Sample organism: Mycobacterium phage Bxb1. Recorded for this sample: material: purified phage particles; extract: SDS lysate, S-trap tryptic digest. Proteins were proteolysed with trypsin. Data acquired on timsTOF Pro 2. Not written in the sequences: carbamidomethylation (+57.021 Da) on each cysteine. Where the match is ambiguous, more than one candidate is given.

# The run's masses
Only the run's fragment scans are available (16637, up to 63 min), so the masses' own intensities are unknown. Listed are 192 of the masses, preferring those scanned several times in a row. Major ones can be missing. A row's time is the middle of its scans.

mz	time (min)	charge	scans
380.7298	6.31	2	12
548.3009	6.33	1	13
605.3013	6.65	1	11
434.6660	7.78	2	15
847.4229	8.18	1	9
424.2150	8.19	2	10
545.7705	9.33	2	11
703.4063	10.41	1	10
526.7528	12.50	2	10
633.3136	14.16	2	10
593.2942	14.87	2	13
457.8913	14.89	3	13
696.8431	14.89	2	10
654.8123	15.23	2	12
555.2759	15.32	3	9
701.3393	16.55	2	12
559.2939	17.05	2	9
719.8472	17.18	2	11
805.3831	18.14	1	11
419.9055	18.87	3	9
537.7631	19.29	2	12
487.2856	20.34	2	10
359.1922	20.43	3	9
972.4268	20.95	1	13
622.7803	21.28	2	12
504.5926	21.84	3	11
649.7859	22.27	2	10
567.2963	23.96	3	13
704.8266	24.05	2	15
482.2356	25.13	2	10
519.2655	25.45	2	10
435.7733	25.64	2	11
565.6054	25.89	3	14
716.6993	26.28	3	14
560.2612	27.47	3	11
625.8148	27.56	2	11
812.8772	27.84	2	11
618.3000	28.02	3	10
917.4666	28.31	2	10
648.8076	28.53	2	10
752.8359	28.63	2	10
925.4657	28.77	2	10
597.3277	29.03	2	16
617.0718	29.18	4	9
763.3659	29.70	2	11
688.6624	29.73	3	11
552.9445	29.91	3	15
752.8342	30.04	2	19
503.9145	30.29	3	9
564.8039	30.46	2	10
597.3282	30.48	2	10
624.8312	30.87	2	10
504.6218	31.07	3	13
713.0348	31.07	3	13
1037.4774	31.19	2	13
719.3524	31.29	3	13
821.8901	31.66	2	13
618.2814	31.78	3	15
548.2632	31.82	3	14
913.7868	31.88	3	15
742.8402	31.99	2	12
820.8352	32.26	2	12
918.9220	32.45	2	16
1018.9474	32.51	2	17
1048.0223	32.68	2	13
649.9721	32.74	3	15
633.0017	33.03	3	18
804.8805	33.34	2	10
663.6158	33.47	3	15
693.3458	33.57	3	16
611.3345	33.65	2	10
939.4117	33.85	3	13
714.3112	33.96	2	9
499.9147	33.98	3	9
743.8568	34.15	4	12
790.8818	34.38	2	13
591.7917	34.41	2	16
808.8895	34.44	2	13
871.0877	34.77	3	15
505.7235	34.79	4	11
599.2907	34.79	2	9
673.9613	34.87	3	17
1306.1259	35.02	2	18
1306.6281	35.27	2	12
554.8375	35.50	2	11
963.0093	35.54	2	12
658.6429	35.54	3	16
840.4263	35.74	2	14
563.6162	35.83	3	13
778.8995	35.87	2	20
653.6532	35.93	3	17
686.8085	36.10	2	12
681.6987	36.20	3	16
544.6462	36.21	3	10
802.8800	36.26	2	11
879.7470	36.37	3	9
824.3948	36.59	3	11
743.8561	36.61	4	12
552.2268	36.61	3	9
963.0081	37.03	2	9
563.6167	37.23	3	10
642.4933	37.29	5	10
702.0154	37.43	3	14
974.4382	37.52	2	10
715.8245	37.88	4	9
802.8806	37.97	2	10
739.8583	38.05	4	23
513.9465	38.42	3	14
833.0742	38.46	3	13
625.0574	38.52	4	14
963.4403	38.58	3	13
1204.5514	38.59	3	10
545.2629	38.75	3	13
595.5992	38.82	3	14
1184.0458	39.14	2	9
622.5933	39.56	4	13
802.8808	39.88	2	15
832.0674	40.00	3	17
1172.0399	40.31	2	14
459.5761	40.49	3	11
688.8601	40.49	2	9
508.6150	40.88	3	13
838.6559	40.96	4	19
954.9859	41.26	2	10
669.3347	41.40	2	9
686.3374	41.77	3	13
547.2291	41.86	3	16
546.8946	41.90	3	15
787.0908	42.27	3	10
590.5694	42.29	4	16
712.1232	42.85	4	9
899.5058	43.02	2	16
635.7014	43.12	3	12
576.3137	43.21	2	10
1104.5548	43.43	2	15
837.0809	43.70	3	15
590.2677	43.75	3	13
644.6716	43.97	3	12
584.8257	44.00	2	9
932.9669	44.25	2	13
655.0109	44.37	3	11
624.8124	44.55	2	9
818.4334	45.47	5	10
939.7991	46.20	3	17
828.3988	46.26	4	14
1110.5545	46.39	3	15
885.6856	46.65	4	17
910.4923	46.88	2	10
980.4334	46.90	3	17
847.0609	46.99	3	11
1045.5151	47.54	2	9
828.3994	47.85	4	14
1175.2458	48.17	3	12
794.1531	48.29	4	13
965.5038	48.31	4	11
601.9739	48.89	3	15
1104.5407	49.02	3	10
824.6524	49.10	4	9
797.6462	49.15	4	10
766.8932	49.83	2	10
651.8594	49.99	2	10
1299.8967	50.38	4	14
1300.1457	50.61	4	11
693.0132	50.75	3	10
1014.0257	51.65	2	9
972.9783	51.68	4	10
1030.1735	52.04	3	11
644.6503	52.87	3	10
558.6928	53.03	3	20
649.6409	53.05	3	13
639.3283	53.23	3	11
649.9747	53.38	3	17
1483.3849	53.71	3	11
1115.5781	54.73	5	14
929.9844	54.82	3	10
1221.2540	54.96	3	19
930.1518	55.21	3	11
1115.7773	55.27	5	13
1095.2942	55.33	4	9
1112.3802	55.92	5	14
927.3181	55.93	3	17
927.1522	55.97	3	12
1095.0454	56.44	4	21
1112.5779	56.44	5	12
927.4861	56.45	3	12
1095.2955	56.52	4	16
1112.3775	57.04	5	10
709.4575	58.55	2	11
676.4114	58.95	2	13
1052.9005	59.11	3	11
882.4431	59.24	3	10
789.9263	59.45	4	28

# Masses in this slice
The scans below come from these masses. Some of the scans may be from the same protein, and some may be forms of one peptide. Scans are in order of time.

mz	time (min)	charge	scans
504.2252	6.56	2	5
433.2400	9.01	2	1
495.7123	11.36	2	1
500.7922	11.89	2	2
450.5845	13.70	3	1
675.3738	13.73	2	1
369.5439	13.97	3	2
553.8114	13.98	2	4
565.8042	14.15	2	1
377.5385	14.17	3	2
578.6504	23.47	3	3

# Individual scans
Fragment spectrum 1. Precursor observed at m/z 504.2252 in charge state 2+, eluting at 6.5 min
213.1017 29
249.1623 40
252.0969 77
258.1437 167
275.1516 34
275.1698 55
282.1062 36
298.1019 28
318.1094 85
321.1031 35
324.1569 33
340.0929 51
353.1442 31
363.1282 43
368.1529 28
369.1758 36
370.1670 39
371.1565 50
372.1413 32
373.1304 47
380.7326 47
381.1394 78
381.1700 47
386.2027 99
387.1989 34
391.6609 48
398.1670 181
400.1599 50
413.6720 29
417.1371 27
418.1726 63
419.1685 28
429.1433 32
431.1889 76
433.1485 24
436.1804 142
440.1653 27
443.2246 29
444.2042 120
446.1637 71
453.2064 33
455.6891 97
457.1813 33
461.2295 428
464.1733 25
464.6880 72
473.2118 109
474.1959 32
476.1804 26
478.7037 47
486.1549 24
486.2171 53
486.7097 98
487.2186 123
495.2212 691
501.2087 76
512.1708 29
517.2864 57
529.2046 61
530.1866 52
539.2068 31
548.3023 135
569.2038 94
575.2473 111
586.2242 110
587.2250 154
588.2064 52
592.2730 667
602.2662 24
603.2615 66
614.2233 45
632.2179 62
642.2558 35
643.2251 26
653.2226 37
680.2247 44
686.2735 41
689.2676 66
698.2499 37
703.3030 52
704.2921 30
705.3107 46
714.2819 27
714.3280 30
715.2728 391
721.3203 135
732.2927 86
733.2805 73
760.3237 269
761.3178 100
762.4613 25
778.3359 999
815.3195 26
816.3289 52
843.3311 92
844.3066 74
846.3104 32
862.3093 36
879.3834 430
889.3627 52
Shortlist:
#1 QTGEMGEQK, 0.99
Source protein: Tapemeasure protein (22, Q9B099)
Annotated peaks: y7 at 778.3359; precursor-H2O 2+ at 495.2212; y5 at 592.2730; y8 at 879.3834; y4 at 461.2295; b7-H2O at 715.2728; y7-H2O at 760.3237; b4-H2O at 398.1670; y2-NH3 at 258.1437; y6 at 721.3203; y4-NH3 at 444.2042; y5-NH3 at 575.2473; b6-H2O at 586.2242; y3-H2O at 386.2027; b8-H2O at 843.3311; GEM internal at 318.1094; y8-H2O 2+ at 431.1889; b8-NH3 at 844.3066; b7 at 733.2805; b5-H2O at 529.2046; y2 at 275.1698; b5-NH3 at 530.1866; y6-H2O at 703.3030; y6-NH3 at 704.2921; y4-H2O at 443.2246

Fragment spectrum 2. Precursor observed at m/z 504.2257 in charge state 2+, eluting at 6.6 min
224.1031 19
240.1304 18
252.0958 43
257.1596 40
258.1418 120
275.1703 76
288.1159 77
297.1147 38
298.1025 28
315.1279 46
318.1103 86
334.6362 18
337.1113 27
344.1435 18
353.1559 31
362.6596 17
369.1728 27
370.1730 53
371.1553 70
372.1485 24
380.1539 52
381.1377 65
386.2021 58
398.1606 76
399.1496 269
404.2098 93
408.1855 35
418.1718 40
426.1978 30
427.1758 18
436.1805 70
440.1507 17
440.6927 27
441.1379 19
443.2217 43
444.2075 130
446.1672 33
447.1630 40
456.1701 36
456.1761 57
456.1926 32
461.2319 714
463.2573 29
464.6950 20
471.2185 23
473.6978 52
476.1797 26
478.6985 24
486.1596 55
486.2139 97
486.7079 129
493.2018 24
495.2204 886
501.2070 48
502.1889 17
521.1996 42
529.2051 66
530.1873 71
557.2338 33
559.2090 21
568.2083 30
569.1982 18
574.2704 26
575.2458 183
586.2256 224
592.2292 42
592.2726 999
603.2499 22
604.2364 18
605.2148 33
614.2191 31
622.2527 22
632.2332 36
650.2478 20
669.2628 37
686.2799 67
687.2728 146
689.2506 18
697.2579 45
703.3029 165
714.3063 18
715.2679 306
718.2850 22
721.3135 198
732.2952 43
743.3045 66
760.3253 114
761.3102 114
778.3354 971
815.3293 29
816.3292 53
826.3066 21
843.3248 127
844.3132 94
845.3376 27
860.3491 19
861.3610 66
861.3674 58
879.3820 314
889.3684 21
The same precursor as scan 1 and at about the same time. The peaks in common include scan 1's y2, y4, y5, y6, y7 and y8.
Shortlist:
#1 QTGEMGEQK, 0.99
Source protein: Tapemeasure protein (22, Q9B099)
Annotated peaks: y5 at 592.2726; y7 at 778.3354; precursor-H2O 2+ at 495.2204; y4 at 461.2319; y8 at 879.3820; b7-H2O at 715.2679; b4-NH3 at 399.1496; b6-H2O at 586.2256; y6 at 721.3135; y5-NH3 at 575.2458; y6-H2O at 703.3029; y4-NH3 at 444.2075; b8-H2O at 843.3248; y2-NH3 at 258.1418; y7-H2O at 760.3253; y7-NH3 at 761.3102; b8-NH3 at 844.3132; y3 at 404.2098; GEM internal at 318.1103; TGE internal at 288.1159; y2 at 275.1703; b4-H2O at 398.1606; b5-NH3 at 530.1873; b5-H2O at 529.2051; y8-H2O at 861.3674; y3-H2O at 386.2021; GEQ internal at 315.1279; y4-H2O at 443.2217; y2-H2O at 257.1596; GEQ-H2O internal at 297.1147; MGEQ internal at 446.1672; b6 at 604.2364

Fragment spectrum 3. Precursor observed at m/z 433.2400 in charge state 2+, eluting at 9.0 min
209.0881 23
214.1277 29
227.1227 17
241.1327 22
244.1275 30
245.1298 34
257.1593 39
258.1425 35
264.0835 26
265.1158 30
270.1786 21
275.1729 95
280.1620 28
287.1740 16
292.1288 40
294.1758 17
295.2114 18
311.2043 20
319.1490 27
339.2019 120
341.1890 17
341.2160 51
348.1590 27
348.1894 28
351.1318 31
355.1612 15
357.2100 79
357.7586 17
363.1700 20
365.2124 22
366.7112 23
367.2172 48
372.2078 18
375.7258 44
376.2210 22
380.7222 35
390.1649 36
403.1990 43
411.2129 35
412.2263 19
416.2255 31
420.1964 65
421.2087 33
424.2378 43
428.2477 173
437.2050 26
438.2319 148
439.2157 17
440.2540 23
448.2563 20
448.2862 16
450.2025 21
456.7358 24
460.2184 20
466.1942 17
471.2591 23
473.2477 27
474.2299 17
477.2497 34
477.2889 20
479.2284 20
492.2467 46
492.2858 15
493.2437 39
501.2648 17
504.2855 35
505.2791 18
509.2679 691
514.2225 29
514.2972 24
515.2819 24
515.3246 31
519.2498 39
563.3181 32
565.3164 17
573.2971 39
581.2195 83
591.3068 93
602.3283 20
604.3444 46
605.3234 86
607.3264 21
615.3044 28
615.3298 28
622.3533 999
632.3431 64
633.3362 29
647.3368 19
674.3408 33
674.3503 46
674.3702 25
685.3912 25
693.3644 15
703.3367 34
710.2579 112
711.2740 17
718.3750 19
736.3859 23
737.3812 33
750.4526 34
Shortlist:
#1 DKLAYQK, 0.99
Source protein: Tapemeasure protein (22, Q9B099)
Annotated peaks: y5 at 622.3533; y4 at 509.2679; b4 at 428.2477; y3 at 438.2319; b3-H2O at 339.2019; y2 at 275.1729; b5 at 591.3068; y5-NH3 at 605.3234; b3 at 357.2100; y6-NH3 2+ at 367.2172; y4-NH3 at 492.2467; y6 2+ at 375.7258; precursor-H2O 2+ at 424.2378; YQ internal at 292.1288; b5-H2O at 573.2971; y2-H2O at 257.1593; y2-NH3 at 258.1425; y6 at 750.4526; y3-NH3 at 421.2087; a5 at 563.3181; b2 at 244.1275; LAY internal at 348.1894

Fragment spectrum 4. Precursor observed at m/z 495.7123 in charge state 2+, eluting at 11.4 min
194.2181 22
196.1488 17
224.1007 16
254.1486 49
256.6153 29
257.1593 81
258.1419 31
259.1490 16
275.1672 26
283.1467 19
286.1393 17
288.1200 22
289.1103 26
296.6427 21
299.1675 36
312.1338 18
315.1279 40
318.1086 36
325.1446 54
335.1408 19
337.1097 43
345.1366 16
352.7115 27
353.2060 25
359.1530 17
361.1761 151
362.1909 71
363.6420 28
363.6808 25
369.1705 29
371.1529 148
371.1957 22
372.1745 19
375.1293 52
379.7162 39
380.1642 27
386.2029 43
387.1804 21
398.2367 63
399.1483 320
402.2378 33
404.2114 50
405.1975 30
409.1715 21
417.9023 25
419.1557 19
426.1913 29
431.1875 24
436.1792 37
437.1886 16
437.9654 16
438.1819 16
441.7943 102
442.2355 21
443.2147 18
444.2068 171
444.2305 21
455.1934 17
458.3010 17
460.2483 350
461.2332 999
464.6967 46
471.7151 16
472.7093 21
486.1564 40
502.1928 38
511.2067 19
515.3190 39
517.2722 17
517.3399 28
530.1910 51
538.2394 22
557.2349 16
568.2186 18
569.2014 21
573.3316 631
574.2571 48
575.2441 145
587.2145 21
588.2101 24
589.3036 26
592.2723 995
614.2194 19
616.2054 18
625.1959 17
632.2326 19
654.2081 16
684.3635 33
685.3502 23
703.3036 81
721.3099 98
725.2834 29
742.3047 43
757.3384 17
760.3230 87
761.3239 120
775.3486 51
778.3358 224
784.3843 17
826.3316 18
Against scan 1, the neutral mass is about 17.03 Da lighter. Recurring here: that scan's y2, y4, y5, y6 and y7.
Shortlist:
#1 [-17.0265]-QTGEMGEQK, 0.99
Source protein: Tapemeasure protein (22, Q9B099)
Annotated peaks: y4 at 461.2332; y5 at 592.2723; b4 at 399.1483; y7 at 778.3358; y4-NH3 at 444.2068; a4 at 371.1529; y5-NH3 at 575.2441; y6 at 721.3099; y7-H2O at 760.3230; y6-H2O at 703.3036; y2-H2O at 257.1593; GEMG internal at 375.1293; b5 at 530.1910; y3 at 404.2114; y5-H2O at 574.2571; y3-H2O at 386.2029; GEQ internal at 315.1279; a5 at 502.1928; GEM internal at 318.1086; y2-NH3 at 258.1419; y2 at 275.1672; y8-H2O 2+ at 431.1875; TGE internal at 288.1200; y3-NH3 at 387.1804; y5 2+ at 296.6427; b6 at 587.2145; b6-H2O at 569.2014; TGEM internal at 419.1557; y4-H2O at 443.2147

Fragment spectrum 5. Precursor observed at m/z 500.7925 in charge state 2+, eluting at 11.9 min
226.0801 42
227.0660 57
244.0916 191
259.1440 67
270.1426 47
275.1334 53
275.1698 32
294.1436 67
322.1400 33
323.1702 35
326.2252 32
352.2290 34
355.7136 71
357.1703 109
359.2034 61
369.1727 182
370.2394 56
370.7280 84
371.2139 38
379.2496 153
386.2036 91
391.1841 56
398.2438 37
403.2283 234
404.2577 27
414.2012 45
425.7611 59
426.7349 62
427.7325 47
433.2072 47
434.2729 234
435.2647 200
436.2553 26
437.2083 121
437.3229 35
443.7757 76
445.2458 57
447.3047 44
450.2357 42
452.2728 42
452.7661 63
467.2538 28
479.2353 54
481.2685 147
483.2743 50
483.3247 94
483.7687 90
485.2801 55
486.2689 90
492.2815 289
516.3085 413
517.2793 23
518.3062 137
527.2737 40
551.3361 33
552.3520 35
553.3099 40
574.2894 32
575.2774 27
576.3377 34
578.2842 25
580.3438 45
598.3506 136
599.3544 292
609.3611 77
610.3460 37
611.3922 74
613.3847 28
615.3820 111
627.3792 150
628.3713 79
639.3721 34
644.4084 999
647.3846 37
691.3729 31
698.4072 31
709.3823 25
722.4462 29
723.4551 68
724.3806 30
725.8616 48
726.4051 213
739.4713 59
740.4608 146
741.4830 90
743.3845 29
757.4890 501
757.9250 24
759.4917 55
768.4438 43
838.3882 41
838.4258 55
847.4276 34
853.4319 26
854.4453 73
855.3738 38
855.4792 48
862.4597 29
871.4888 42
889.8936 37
Shortlist:
#1 DQLKIQQK, 0.99
Source protein: Tapemeasure protein (22, Q9B099)
Annotated peaks: y5 at 644.4084; y6 at 757.4890; y4 at 516.3085; precursor-NH3 2+ at 492.2815; y3 at 403.2283; b6 at 726.4051; b2 at 244.0916; y6 2+ at 379.2496; y5-NH3 at 627.3792; y6-NH3 at 740.4608; b5 at 598.3506; b3 at 357.1703; QLKI internal at 483.3247; y3-NH3 at 386.2036; y6-NH3 2+ at 370.7280; b2-NH3 at 227.0660; b4 at 485.2801; b7 2+ at 427.7325; b5-H2O at 580.3438; b2-H2O at 226.0801; y2 at 275.1698; b4-H2O at 467.2538; b6-NH3 at 709.3823

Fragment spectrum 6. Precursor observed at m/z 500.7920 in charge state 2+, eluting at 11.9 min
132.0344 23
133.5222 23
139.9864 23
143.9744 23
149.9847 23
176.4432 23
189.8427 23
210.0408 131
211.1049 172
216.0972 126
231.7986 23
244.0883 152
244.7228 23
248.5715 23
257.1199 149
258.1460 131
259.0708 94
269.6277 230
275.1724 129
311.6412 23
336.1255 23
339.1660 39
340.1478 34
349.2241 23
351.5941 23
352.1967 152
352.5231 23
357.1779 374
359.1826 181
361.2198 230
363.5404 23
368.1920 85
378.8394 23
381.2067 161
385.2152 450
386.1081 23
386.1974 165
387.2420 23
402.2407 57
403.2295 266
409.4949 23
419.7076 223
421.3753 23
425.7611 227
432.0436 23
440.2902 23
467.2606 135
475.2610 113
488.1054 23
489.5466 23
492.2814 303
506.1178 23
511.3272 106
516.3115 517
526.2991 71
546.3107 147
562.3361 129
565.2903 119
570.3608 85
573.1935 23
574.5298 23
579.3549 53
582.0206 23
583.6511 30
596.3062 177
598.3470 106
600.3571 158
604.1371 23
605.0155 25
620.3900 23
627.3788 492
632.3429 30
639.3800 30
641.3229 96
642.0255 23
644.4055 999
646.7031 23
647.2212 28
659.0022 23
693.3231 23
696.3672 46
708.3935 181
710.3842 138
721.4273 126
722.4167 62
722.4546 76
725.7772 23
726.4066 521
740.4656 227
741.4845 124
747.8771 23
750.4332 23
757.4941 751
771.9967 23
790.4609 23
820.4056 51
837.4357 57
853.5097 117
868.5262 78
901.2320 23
Same precursor as scan 5 and at about the same time. Shared peaks include scan 5's b3, b5, b6, y2, y3, y4, y5 and y6.
Shortlist:
#1 DQLKIQQK, 0.98
Source protein: Tapemeasure protein (22, Q9B099)
Annotated peaks: y5 at 644.4055; y6 at 757.4941; b6 at 726.4066; y4 at 516.3115; y5-NH3 at 627.3788; y3-H2O at 385.2152; b3 at 357.1779; precursor-NH3 2+ at 492.2814; y3 at 403.2295; y6-NH3 at 740.4656; b6-H2O at 708.3935; y3-NH3 at 386.1974; b2 at 244.0883; b4-H2O at 467.2606; y2-NH3 at 258.1460; y2 at 275.1724; a2 at 216.0972; b5 at 598.3470; a5 at 570.3608; y7-NH3 at 868.5262; b7-NH3 at 837.4357; b3-H2O at 339.1660; b3-NH3 at 340.1478

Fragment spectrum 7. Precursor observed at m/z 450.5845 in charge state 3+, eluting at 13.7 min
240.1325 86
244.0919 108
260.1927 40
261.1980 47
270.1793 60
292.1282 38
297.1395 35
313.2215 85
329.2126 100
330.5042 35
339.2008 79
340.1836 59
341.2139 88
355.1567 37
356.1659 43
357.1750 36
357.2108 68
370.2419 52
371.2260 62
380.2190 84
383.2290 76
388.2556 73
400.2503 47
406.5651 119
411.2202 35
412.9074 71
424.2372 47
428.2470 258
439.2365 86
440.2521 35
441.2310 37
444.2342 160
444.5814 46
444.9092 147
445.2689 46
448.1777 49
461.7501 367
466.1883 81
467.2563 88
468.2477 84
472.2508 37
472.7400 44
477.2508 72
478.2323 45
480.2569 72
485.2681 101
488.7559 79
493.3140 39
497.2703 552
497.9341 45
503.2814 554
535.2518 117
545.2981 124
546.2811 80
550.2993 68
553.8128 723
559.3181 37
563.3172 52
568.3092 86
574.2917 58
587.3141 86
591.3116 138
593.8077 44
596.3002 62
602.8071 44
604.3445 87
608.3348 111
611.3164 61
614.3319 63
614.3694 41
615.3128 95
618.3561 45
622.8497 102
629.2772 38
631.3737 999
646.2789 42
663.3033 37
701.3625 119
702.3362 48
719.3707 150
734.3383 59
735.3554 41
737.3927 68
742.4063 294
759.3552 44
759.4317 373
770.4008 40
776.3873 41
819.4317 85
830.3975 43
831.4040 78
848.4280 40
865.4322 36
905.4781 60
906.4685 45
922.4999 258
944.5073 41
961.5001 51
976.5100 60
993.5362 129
Relative to scan 3, this peptide measures about 484.27 Da heavier. The peaks in common include scan 3's b3, b4 and b5. Shifted by that mass: scan 3's y2 to 759.4317 (y6 here), y3 to 922.4999 (y7 here), y4 to 993.5362 (y8 here).
Shortlist:
#1 DKLAYQKDQLK, 0.99
Source protein: Tapemeasure protein (22, Q9B099)
Annotated peaks: y5 at 631.3737; y9 2+ at 553.8128; y4 at 503.2814; y8 2+ at 497.2703; y6 at 759.4317; y7 2+ at 461.7501; y6-NH3 at 742.4063; y7 at 922.4999; b4 at 428.2470; b6 at 719.3707; precursor-NH3 3+ at 444.9092; b5 at 591.3116; y8 at 993.5362; y9-NH3 2+ at 545.2981; b6-H2O at 701.3625; YQKD internal at 535.2518; DQ internal at 244.0919; y4-H2O at 485.2681; a3 at 329.2126; KLA internal at 313.2215; y6 2+ at 380.2190; b3-H2O at 339.2008; y8-NH3 2+ at 488.7559; y3 at 388.2556; b3 at 357.2108; y3-NH3 at 371.2260; y8-NH3 at 976.5100; y7-NH3 at 905.4781; b3-NH3 at 340.1836; b5-NH3 at 574.2917; a5 at 563.3172; y3-H2O at 370.2419; b6-NH3 at 702.3362; b7 2+ at 424.2372; precursor-H2O 3+ at 444.5814; b8-H2O 2+ at 472.7400; b10-NH3 2+ at 593.8077; y2 at 260.1927; YQ internal at 292.1282; DQL internal at 357.1750; b4-NH3 at 411.2202

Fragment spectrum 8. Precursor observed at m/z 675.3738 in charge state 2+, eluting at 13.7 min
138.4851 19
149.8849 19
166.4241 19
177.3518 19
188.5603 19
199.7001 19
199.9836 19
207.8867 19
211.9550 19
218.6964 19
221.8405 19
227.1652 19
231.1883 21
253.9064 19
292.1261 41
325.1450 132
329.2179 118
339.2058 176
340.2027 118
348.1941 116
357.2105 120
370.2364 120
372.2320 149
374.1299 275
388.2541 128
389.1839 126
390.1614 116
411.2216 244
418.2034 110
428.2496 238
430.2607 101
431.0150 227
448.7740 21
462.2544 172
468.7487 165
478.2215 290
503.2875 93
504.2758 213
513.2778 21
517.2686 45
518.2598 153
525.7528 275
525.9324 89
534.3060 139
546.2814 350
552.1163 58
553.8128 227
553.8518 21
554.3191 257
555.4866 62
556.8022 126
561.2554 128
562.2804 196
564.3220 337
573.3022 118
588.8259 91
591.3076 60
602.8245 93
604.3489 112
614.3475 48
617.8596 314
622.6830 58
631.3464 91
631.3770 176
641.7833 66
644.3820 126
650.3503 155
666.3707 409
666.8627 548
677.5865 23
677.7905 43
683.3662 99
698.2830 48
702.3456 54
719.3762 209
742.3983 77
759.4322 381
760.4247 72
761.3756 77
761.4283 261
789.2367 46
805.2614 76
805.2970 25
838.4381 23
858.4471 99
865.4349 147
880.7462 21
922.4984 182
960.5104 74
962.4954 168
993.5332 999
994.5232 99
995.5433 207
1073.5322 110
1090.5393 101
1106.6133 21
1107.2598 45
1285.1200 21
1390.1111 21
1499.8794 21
Same neutral mass as scan 7, at another charge and at about the same time. Recurring here: scan 7's b6, y3, y4, y5, y6, y7, y8 and y9 2+.
Shortlist:
#1 DKLAYQKDQLK, 0.99
Source protein: Tapemeasure protein (22, Q9B099)
Annotated peaks: y8 at 993.5332; precursor-NH3 2+ at 666.8627; precursor-H2O 2+ at 666.3707; y6 at 759.4322; y10 2+ at 617.8596; y9 2+ 13C at 554.3191; b4-NH3 at 411.2216; b4 at 428.2496; y9 2+ at 553.8128; b6 at 719.3762; y7 at 922.4984; b3-H2O at 339.2058; y5 at 631.3770; b8 at 962.4954; y3 at 388.2541; b3 at 357.2105; a3 at 329.2179; b5-H2O at 573.3022; b9-NH3 at 1073.5322; b9 at 1090.5393; y4 at 503.2875; y6-NH3 at 742.3983; b5 at 591.3076; b6-NH3 at 702.3456; y5-NH3 at 614.3475; YQ internal at 292.1261; y9 at 1106.6133

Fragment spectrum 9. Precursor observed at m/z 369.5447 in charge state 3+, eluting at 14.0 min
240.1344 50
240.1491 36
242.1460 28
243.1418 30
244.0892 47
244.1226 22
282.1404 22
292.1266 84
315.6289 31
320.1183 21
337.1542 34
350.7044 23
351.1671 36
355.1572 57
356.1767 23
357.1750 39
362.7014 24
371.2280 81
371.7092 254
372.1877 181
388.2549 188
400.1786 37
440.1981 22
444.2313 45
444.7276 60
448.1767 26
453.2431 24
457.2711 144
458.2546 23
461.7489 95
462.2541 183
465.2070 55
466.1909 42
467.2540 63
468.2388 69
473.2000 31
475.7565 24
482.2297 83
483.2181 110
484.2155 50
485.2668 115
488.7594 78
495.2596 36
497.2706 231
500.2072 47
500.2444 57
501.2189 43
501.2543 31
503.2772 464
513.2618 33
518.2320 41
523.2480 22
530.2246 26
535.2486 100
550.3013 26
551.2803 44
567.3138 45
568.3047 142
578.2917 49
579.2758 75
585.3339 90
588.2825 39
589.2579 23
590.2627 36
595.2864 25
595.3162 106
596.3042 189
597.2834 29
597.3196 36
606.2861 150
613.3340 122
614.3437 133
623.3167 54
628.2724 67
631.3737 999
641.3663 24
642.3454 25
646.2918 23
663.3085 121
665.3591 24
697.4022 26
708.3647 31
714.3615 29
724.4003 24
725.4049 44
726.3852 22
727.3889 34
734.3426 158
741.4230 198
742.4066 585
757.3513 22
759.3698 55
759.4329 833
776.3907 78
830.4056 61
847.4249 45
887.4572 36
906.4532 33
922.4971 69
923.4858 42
Against scan 7, the neutral mass is about 243.12 Da lighter. Shared peaks include that scan's y3, y4, y5, y6, y7, y7 2+ and y8 2+.
Shortlist:
#1 LAYQKDQLK, 0.99
Source protein: Tapemeasure protein (22, Q9B099)
Annotated peaks: y5 at 631.3737; y6 at 759.4329; y6-NH3 at 742.4066; y4 at 503.2772; y6-NH3 2+ at 371.7092; y8 2+ at 497.2706; y6-H2O at 741.4230; y3 at 388.2549; QKD internal at 372.1877; y5-NH3 at 614.3437; y4-H2O at 485.2668; YQKD internal at 535.2486; y7 2+ at 461.7489; YQ internal at 292.1266; y3-NH3 at 371.2280; y8-NH3 2+ at 488.7594; y7 at 922.4971; b7-NH3 at 830.4056; QKDQ internal at 500.2444; DQ internal at 244.0892; b7 at 847.4249; DQL internal at 357.1750; y4-H2O 2+ at 243.1418; y7-NH3 2+ at 453.2431

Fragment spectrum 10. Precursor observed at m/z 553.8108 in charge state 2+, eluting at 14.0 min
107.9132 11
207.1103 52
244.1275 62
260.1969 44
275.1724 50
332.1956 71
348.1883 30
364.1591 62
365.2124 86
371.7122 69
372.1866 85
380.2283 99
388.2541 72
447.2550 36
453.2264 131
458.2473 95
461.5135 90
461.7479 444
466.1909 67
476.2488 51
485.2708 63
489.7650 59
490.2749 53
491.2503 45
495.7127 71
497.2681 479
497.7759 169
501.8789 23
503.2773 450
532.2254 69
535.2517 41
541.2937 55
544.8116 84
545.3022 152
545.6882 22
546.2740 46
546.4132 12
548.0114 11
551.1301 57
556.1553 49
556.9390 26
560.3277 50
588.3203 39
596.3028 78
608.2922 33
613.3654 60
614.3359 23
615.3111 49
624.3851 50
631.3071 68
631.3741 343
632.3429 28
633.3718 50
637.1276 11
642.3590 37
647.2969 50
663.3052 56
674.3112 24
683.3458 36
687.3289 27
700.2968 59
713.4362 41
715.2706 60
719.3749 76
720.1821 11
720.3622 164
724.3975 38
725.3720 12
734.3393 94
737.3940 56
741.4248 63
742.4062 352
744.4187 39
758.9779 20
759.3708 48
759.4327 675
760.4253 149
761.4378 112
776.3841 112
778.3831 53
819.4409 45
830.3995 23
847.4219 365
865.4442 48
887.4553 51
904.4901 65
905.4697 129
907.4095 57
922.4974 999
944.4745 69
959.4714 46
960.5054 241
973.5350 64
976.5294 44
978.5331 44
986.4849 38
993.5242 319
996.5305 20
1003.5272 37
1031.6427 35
Same neutral mass as scan 9, at another charge and at about the same time. Recurring here: scan 9's b7, y3, y4, y5, y6, y7, y7 2+ and y8 2+.
Shortlist:
#1 LAYQKDQLK, 0.99
Source protein: Tapemeasure protein (22, Q9B099)
Annotated peaks: y7 at 922.4974; y6 at 759.4327; y8 2+ at 497.2681; y4 at 503.2773; y7 2+ at 461.7479; b7 at 847.4219; y6-NH3 at 742.4062; y5 at 631.3741; y8 at 993.5242; b8 at 960.5054; precursor-NH3 2+ at 545.3022; y7-NH3 at 905.4697; y6 2+ at 380.2283; b4-H2O at 458.2473; QKD internal at 372.1866; precursor-H2O 2+ at 544.8116; b6 at 719.3749; y3 at 388.2541; y6-NH3 2+ at 371.7122; y7-H2O at 904.4901; y4-H2O at 485.2708; y6-H2O at 741.4248; KD internal at 244.1275; y5-H2O at 613.3654; b4 at 476.2488; y2 at 260.1969; YQKD internal at 535.2517; b3 at 348.1883; y5-NH3 at 614.3359; b7-NH3 at 830.3995

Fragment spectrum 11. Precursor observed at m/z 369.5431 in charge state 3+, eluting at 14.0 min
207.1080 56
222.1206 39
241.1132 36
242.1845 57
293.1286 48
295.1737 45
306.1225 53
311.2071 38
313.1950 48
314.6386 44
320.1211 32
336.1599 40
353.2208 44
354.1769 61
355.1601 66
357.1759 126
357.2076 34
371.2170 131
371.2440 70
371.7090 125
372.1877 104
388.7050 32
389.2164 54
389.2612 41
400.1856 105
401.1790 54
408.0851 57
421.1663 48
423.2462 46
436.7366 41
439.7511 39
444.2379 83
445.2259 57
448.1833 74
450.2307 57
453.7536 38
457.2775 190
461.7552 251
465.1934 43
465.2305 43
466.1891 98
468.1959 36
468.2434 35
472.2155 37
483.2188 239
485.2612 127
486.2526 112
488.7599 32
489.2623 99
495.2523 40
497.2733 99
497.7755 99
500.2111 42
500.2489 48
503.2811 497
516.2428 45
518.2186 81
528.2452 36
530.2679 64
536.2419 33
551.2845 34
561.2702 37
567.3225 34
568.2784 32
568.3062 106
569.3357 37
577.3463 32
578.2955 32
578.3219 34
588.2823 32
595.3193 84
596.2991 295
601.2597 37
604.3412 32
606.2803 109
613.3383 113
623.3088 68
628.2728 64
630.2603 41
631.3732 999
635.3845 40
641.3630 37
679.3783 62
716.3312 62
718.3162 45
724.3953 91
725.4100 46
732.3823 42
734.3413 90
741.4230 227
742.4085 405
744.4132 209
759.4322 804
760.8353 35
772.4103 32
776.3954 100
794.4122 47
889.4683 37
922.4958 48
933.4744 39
The same neutral mass as scan 10, in a different charge state and at about the same time. Recurring here: that scan's y4, y5, y6, y7, y7 2+ and y8 2+.
Shortlist:
#1 LAYQKDQLK, 0.95
Source protein: Tapemeasure protein (22, Q9B099)
Annotated peaks: y5 at 631.3732; y6 at 759.4322; y4 at 503.2811; y6-NH3 at 742.4085; y7 2+ at 461.7552; y6-H2O at 741.4230; y6-H2O 2+ at 371.2170; DQL internal at 357.1759; y6-NH3 2+ at 371.7090; y4-NH3 at 486.2526; QKD internal at 372.1877; y8 2+ at 497.2733; y8 2+ 13C at 497.7755; y2-H2O at 242.1845; y7 at 922.4958; y8-NH3 2+ at 488.7599; b5 at 604.3412

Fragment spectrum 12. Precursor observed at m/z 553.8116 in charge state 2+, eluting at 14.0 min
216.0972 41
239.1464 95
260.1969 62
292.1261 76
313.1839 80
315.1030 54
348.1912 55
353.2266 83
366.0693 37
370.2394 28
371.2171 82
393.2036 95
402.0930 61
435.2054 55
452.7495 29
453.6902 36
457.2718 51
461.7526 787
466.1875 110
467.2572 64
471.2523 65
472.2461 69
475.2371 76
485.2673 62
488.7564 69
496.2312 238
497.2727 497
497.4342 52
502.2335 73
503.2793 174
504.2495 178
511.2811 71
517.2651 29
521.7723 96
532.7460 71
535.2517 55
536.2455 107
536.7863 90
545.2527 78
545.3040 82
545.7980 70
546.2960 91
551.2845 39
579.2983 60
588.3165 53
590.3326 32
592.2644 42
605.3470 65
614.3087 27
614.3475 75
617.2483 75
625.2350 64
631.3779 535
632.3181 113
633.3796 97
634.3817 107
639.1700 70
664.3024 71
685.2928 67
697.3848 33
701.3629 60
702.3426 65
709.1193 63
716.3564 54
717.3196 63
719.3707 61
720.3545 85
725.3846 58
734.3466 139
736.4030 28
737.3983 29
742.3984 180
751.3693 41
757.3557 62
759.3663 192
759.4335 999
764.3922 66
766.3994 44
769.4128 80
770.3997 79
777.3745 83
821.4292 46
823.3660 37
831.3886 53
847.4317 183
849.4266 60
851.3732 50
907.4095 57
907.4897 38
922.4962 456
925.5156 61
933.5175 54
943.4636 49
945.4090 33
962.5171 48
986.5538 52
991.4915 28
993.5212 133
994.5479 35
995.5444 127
The same neutral mass as scan 11, at another charge and at about the same time. The peaks in common include that scan's y4, y5, y6, y7, y7 2+ and y8 2+.
Shortlist:
#1 LAYQKDQLK, 0.99
Source protein: Tapemeasure protein (22, Q9B099)
Annotated peaks: y6 at 759.4335; y7 2+ at 461.7526; y5 at 631.3779; y8 2+ at 497.2727; y7 at 922.4962; b7 at 847.4317; y4 at 503.2793; y6-H2O 2+ at 371.2171; precursor-NH3 2+ at 545.3040; YQ internal at 292.1261; y5-NH3 at 614.3475; b8-NH3 2+ at 472.2461; y8-NH3 2+ at 488.7564; b6-NH3 at 702.3426; y2 at 260.1969; y4-H2O at 485.2673; b6 at 719.3707; b6-H2O at 701.3629; b3 at 348.1912; YQKD internal at 535.2517; y7-H2O 2+ at 452.7495

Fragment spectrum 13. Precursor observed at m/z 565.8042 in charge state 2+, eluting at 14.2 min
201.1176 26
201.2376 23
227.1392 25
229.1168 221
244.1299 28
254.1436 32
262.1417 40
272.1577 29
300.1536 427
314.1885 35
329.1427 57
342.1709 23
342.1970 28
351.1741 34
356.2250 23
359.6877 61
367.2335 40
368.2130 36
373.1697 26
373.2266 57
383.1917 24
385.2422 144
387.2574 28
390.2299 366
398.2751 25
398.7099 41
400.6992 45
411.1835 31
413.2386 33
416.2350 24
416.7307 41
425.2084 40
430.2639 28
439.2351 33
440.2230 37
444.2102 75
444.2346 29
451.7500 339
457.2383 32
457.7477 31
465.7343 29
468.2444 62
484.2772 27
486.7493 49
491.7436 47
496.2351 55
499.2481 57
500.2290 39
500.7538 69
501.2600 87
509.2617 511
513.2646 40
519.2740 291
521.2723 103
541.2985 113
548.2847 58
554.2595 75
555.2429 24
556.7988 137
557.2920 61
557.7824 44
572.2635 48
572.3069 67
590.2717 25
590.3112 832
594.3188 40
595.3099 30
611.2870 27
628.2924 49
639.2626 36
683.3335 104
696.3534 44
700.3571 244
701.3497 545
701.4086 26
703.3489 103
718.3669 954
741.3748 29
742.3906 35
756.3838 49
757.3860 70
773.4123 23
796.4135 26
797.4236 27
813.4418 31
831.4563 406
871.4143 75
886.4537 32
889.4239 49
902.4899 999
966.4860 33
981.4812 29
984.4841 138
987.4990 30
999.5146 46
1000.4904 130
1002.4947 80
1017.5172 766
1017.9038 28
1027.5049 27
Shortlist:
#1 IDALQAEKDK, 0.99
Source protein: Tapemeasure protein (22, Q9B099)
Annotated peaks: y8 at 902.4899; y6 at 718.3669; y5 at 590.3112; y9 at 1017.5172; y6-NH3 at 701.3497; y9 2+ at 509.2617; b3 at 300.1536; y7 at 831.4563; y3 at 390.2299; y8 2+ at 451.7500; y4 at 519.2740; y6-H2O at 700.3571; b2 at 229.1168; a4 at 385.2422; b9 at 984.4841; precursor-H2O 2+ at 556.7988; y9-NH3 at 1000.4904; b5 at 541.2985; y4-H2O at 501.2600; AEKD internal at 444.2102; y9-NH3 2+ at 500.7538; y5-H2O at 572.3069; y6 2+ at 359.6877; precursor-NH3 2+ at 557.2920; QAE internal at 329.1427; y9-H2O at 999.5146; y2 at 262.1417; b6-H2O at 594.3188; y6-NH3 2+ at 351.1741; b4 at 413.2386; b9-H2O at 966.4860; QAEK internal at 457.2383; y7-H2O at 813.4418; b6-NH3 at 595.3099; b7 at 741.3748; a3 at 272.1577; y2-H2O at 244.1299; EKD internal at 373.1697; y7 2+ at 416.2350

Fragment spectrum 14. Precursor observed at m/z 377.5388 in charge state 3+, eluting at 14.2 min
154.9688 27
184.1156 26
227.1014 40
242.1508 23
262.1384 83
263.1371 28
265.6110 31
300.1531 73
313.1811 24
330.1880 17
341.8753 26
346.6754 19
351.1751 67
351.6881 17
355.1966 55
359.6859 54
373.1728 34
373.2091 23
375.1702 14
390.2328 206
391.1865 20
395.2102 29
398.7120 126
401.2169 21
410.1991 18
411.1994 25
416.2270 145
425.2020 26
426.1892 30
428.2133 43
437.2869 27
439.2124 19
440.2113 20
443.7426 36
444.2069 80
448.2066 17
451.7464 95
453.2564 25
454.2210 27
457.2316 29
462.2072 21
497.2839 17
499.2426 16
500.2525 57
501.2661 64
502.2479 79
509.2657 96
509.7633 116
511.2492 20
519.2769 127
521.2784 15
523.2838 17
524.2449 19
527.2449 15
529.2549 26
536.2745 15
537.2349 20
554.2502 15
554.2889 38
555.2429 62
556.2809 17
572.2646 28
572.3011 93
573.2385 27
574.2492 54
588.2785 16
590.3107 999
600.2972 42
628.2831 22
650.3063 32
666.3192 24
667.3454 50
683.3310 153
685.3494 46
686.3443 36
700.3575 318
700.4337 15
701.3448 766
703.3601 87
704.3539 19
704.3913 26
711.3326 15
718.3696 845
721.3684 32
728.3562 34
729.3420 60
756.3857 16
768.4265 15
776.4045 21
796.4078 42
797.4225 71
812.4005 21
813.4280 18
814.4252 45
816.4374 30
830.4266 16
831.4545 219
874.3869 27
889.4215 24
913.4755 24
The same neutral mass as scan 13, at another charge and at about the same time. Shared peaks include that scan's y4, y5, y6, y6 2+, y7, y7 2+, y8 2+ and y9 2+.
Shortlist:
#1 IDALQAEKDK, 0.99
Source protein: Tapemeasure protein (22, Q9B099)
Annotated peaks: y5 at 590.3107; y6 at 718.3696; y6-NH3 at 701.3448; y6-H2O at 700.3575; y7 at 831.4545; y3 at 390.2328; y7 2+ at 416.2270; y4 at 519.2769; y9 2+ 13C at 509.7633; y9 2+ at 509.2657; y8 2+ at 451.7464; y5-H2O at 572.3011; y2 at 262.1384; AEKD internal at 444.2069; y4-NH3 at 502.2479; b3 at 300.1531; y6-NH3 2+ at 351.1751; y4-H2O at 501.2661; y9-H2O 2+ at 500.2525; y6 2+ at 359.6859; y7-NH3 at 814.4252; DALQ internal at 428.2133; EKD internal at 373.1728; LQ internal at 242.1508; y3-NH3 at 373.2091; b5-H2O at 523.2838

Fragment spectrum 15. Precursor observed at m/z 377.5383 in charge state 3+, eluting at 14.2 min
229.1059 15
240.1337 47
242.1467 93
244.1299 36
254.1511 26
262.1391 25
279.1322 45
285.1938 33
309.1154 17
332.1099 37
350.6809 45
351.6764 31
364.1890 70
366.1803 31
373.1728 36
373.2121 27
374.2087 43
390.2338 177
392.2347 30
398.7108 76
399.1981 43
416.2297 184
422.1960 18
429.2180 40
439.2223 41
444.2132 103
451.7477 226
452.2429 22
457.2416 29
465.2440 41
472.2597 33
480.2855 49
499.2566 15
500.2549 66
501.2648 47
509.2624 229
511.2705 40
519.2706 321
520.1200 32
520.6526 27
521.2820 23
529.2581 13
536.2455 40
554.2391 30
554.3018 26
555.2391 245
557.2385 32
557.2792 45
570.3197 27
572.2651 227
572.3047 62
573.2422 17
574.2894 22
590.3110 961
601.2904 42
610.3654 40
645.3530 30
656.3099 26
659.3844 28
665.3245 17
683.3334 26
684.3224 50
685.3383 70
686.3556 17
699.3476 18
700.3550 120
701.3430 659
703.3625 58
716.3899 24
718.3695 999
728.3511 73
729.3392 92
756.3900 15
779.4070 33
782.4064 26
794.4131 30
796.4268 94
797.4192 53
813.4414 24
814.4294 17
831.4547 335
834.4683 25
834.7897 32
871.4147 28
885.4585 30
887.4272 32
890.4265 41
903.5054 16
The same neutral mass as scan 13, in a different charge state and at about the same time. Recurring here: that scan's y3, y4, y5, y6, y7, y7 2+, y8 2+ and y9 2+.
Shortlist:
#1 IDALQAEKDK, 0.99
Source protein: Tapemeasure protein (22, Q9B099)
Annotated peaks: y6 at 718.3695; y5 at 590.3110; y6-NH3 at 701.3430; y7 at 831.4547; y4 at 519.2706; y9 2+ at 509.2624; y8 2+ at 451.7477; y7 2+ at 416.2297; y3 at 390.2338; y6-H2O at 700.3550; LQ internal at 242.1467; y9-H2O 2+ at 500.2549; y5-H2O at 572.3047; y4-H2O at 501.2648; y6-H2O 2+ at 350.6809; EKD internal at 373.1728; y2-H2O at 244.1299; y8-NH3 at 885.4585; QAEK internal at 457.2416; y2 at 262.1391; y7-H2O at 813.4414; y7-NH3 at 814.4294

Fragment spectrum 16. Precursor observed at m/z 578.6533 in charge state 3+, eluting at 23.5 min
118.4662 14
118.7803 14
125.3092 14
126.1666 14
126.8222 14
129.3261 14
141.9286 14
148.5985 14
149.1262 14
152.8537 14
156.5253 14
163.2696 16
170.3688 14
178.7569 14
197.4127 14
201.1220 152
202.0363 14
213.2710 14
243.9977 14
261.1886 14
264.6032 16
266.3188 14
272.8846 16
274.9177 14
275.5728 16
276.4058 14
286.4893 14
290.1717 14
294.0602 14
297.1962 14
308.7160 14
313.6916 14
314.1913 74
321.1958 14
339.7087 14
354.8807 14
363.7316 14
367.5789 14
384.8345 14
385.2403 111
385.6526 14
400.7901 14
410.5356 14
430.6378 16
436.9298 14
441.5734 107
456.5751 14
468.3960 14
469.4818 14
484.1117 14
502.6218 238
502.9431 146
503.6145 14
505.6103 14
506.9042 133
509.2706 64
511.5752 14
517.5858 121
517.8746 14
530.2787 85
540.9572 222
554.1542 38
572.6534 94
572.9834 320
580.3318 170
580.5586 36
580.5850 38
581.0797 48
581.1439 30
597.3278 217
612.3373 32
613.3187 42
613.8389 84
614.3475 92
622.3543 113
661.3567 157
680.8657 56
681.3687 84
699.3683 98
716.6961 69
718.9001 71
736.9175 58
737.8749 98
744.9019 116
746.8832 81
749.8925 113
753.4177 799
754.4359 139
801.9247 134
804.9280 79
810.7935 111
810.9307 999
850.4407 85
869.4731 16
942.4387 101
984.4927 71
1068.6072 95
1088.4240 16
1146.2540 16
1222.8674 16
Compared with scan 14, the neutral mass is about 603.34 Da heavier. Shifted by that mass, divided by the ion's charge: scan 14's y6 2+ to 661.3567 (y11 2+ here), y8 2+ to 753.4177 (y13 2+ here), y9 2+ to 810.9307 (y14 2+ here).
Shortlist:
#1 IDALQAEKDKLAYQK, 0.99
Source protein: Tapemeasure protein (22, Q9B099)
Annotated peaks: y14 2+ at 810.9307; y13 2+ at 753.4177; y14 3+ at 540.9572; y10 2+ at 597.3278; y11 2+ at 661.3567; a2 at 201.1220; y14-H2O 2+ at 801.9247; y13-NH3 2+ at 744.9019; y5 at 622.3543; precursor-H2O 3+ at 572.6534; b9 at 984.4927; y4 at 509.2706; b6 at 612.3373; b8 at 869.4731

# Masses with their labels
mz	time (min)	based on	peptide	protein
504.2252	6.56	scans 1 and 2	QTGEMGEQK	Tapemeasure protein (Q9B099)
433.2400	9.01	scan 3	DKLAYQK	Tapemeasure protein (Q9B099)
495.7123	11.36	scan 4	[-17.0265]-QTGEMGEQK	Tapemeasure protein (Q9B099)
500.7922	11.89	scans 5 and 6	DQLKIQQK	Tapemeasure protein (Q9B099)
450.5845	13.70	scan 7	DKLAYQKDQLK	Tapemeasure protein (Q9B099)
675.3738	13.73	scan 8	DKLAYQKDQLK	Tapemeasure protein (Q9B099)
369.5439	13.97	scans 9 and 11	LAYQKDQLK	Tapemeasure protein (Q9B099)
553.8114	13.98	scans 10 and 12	LAYQKDQLK	Tapemeasure protein (Q9B099)
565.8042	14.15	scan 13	IDALQAEKDK	Tapemeasure protein (Q9B099)
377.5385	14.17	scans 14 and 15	IDALQAEKDK	Tapemeasure protein (Q9B099)
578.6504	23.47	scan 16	IDALQAEKDKLAYQK	Tapemeasure protein (Q9B099)

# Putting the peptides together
- Scans 1, 2, 3, 4, 5, 6, 7, 8, 9, 10, 11, 12, 13, 14, 15 and 16: 7 peptides of Tapemeasure protein (22, Q9B099). These scans cover residues 702-733 of its 823 residues.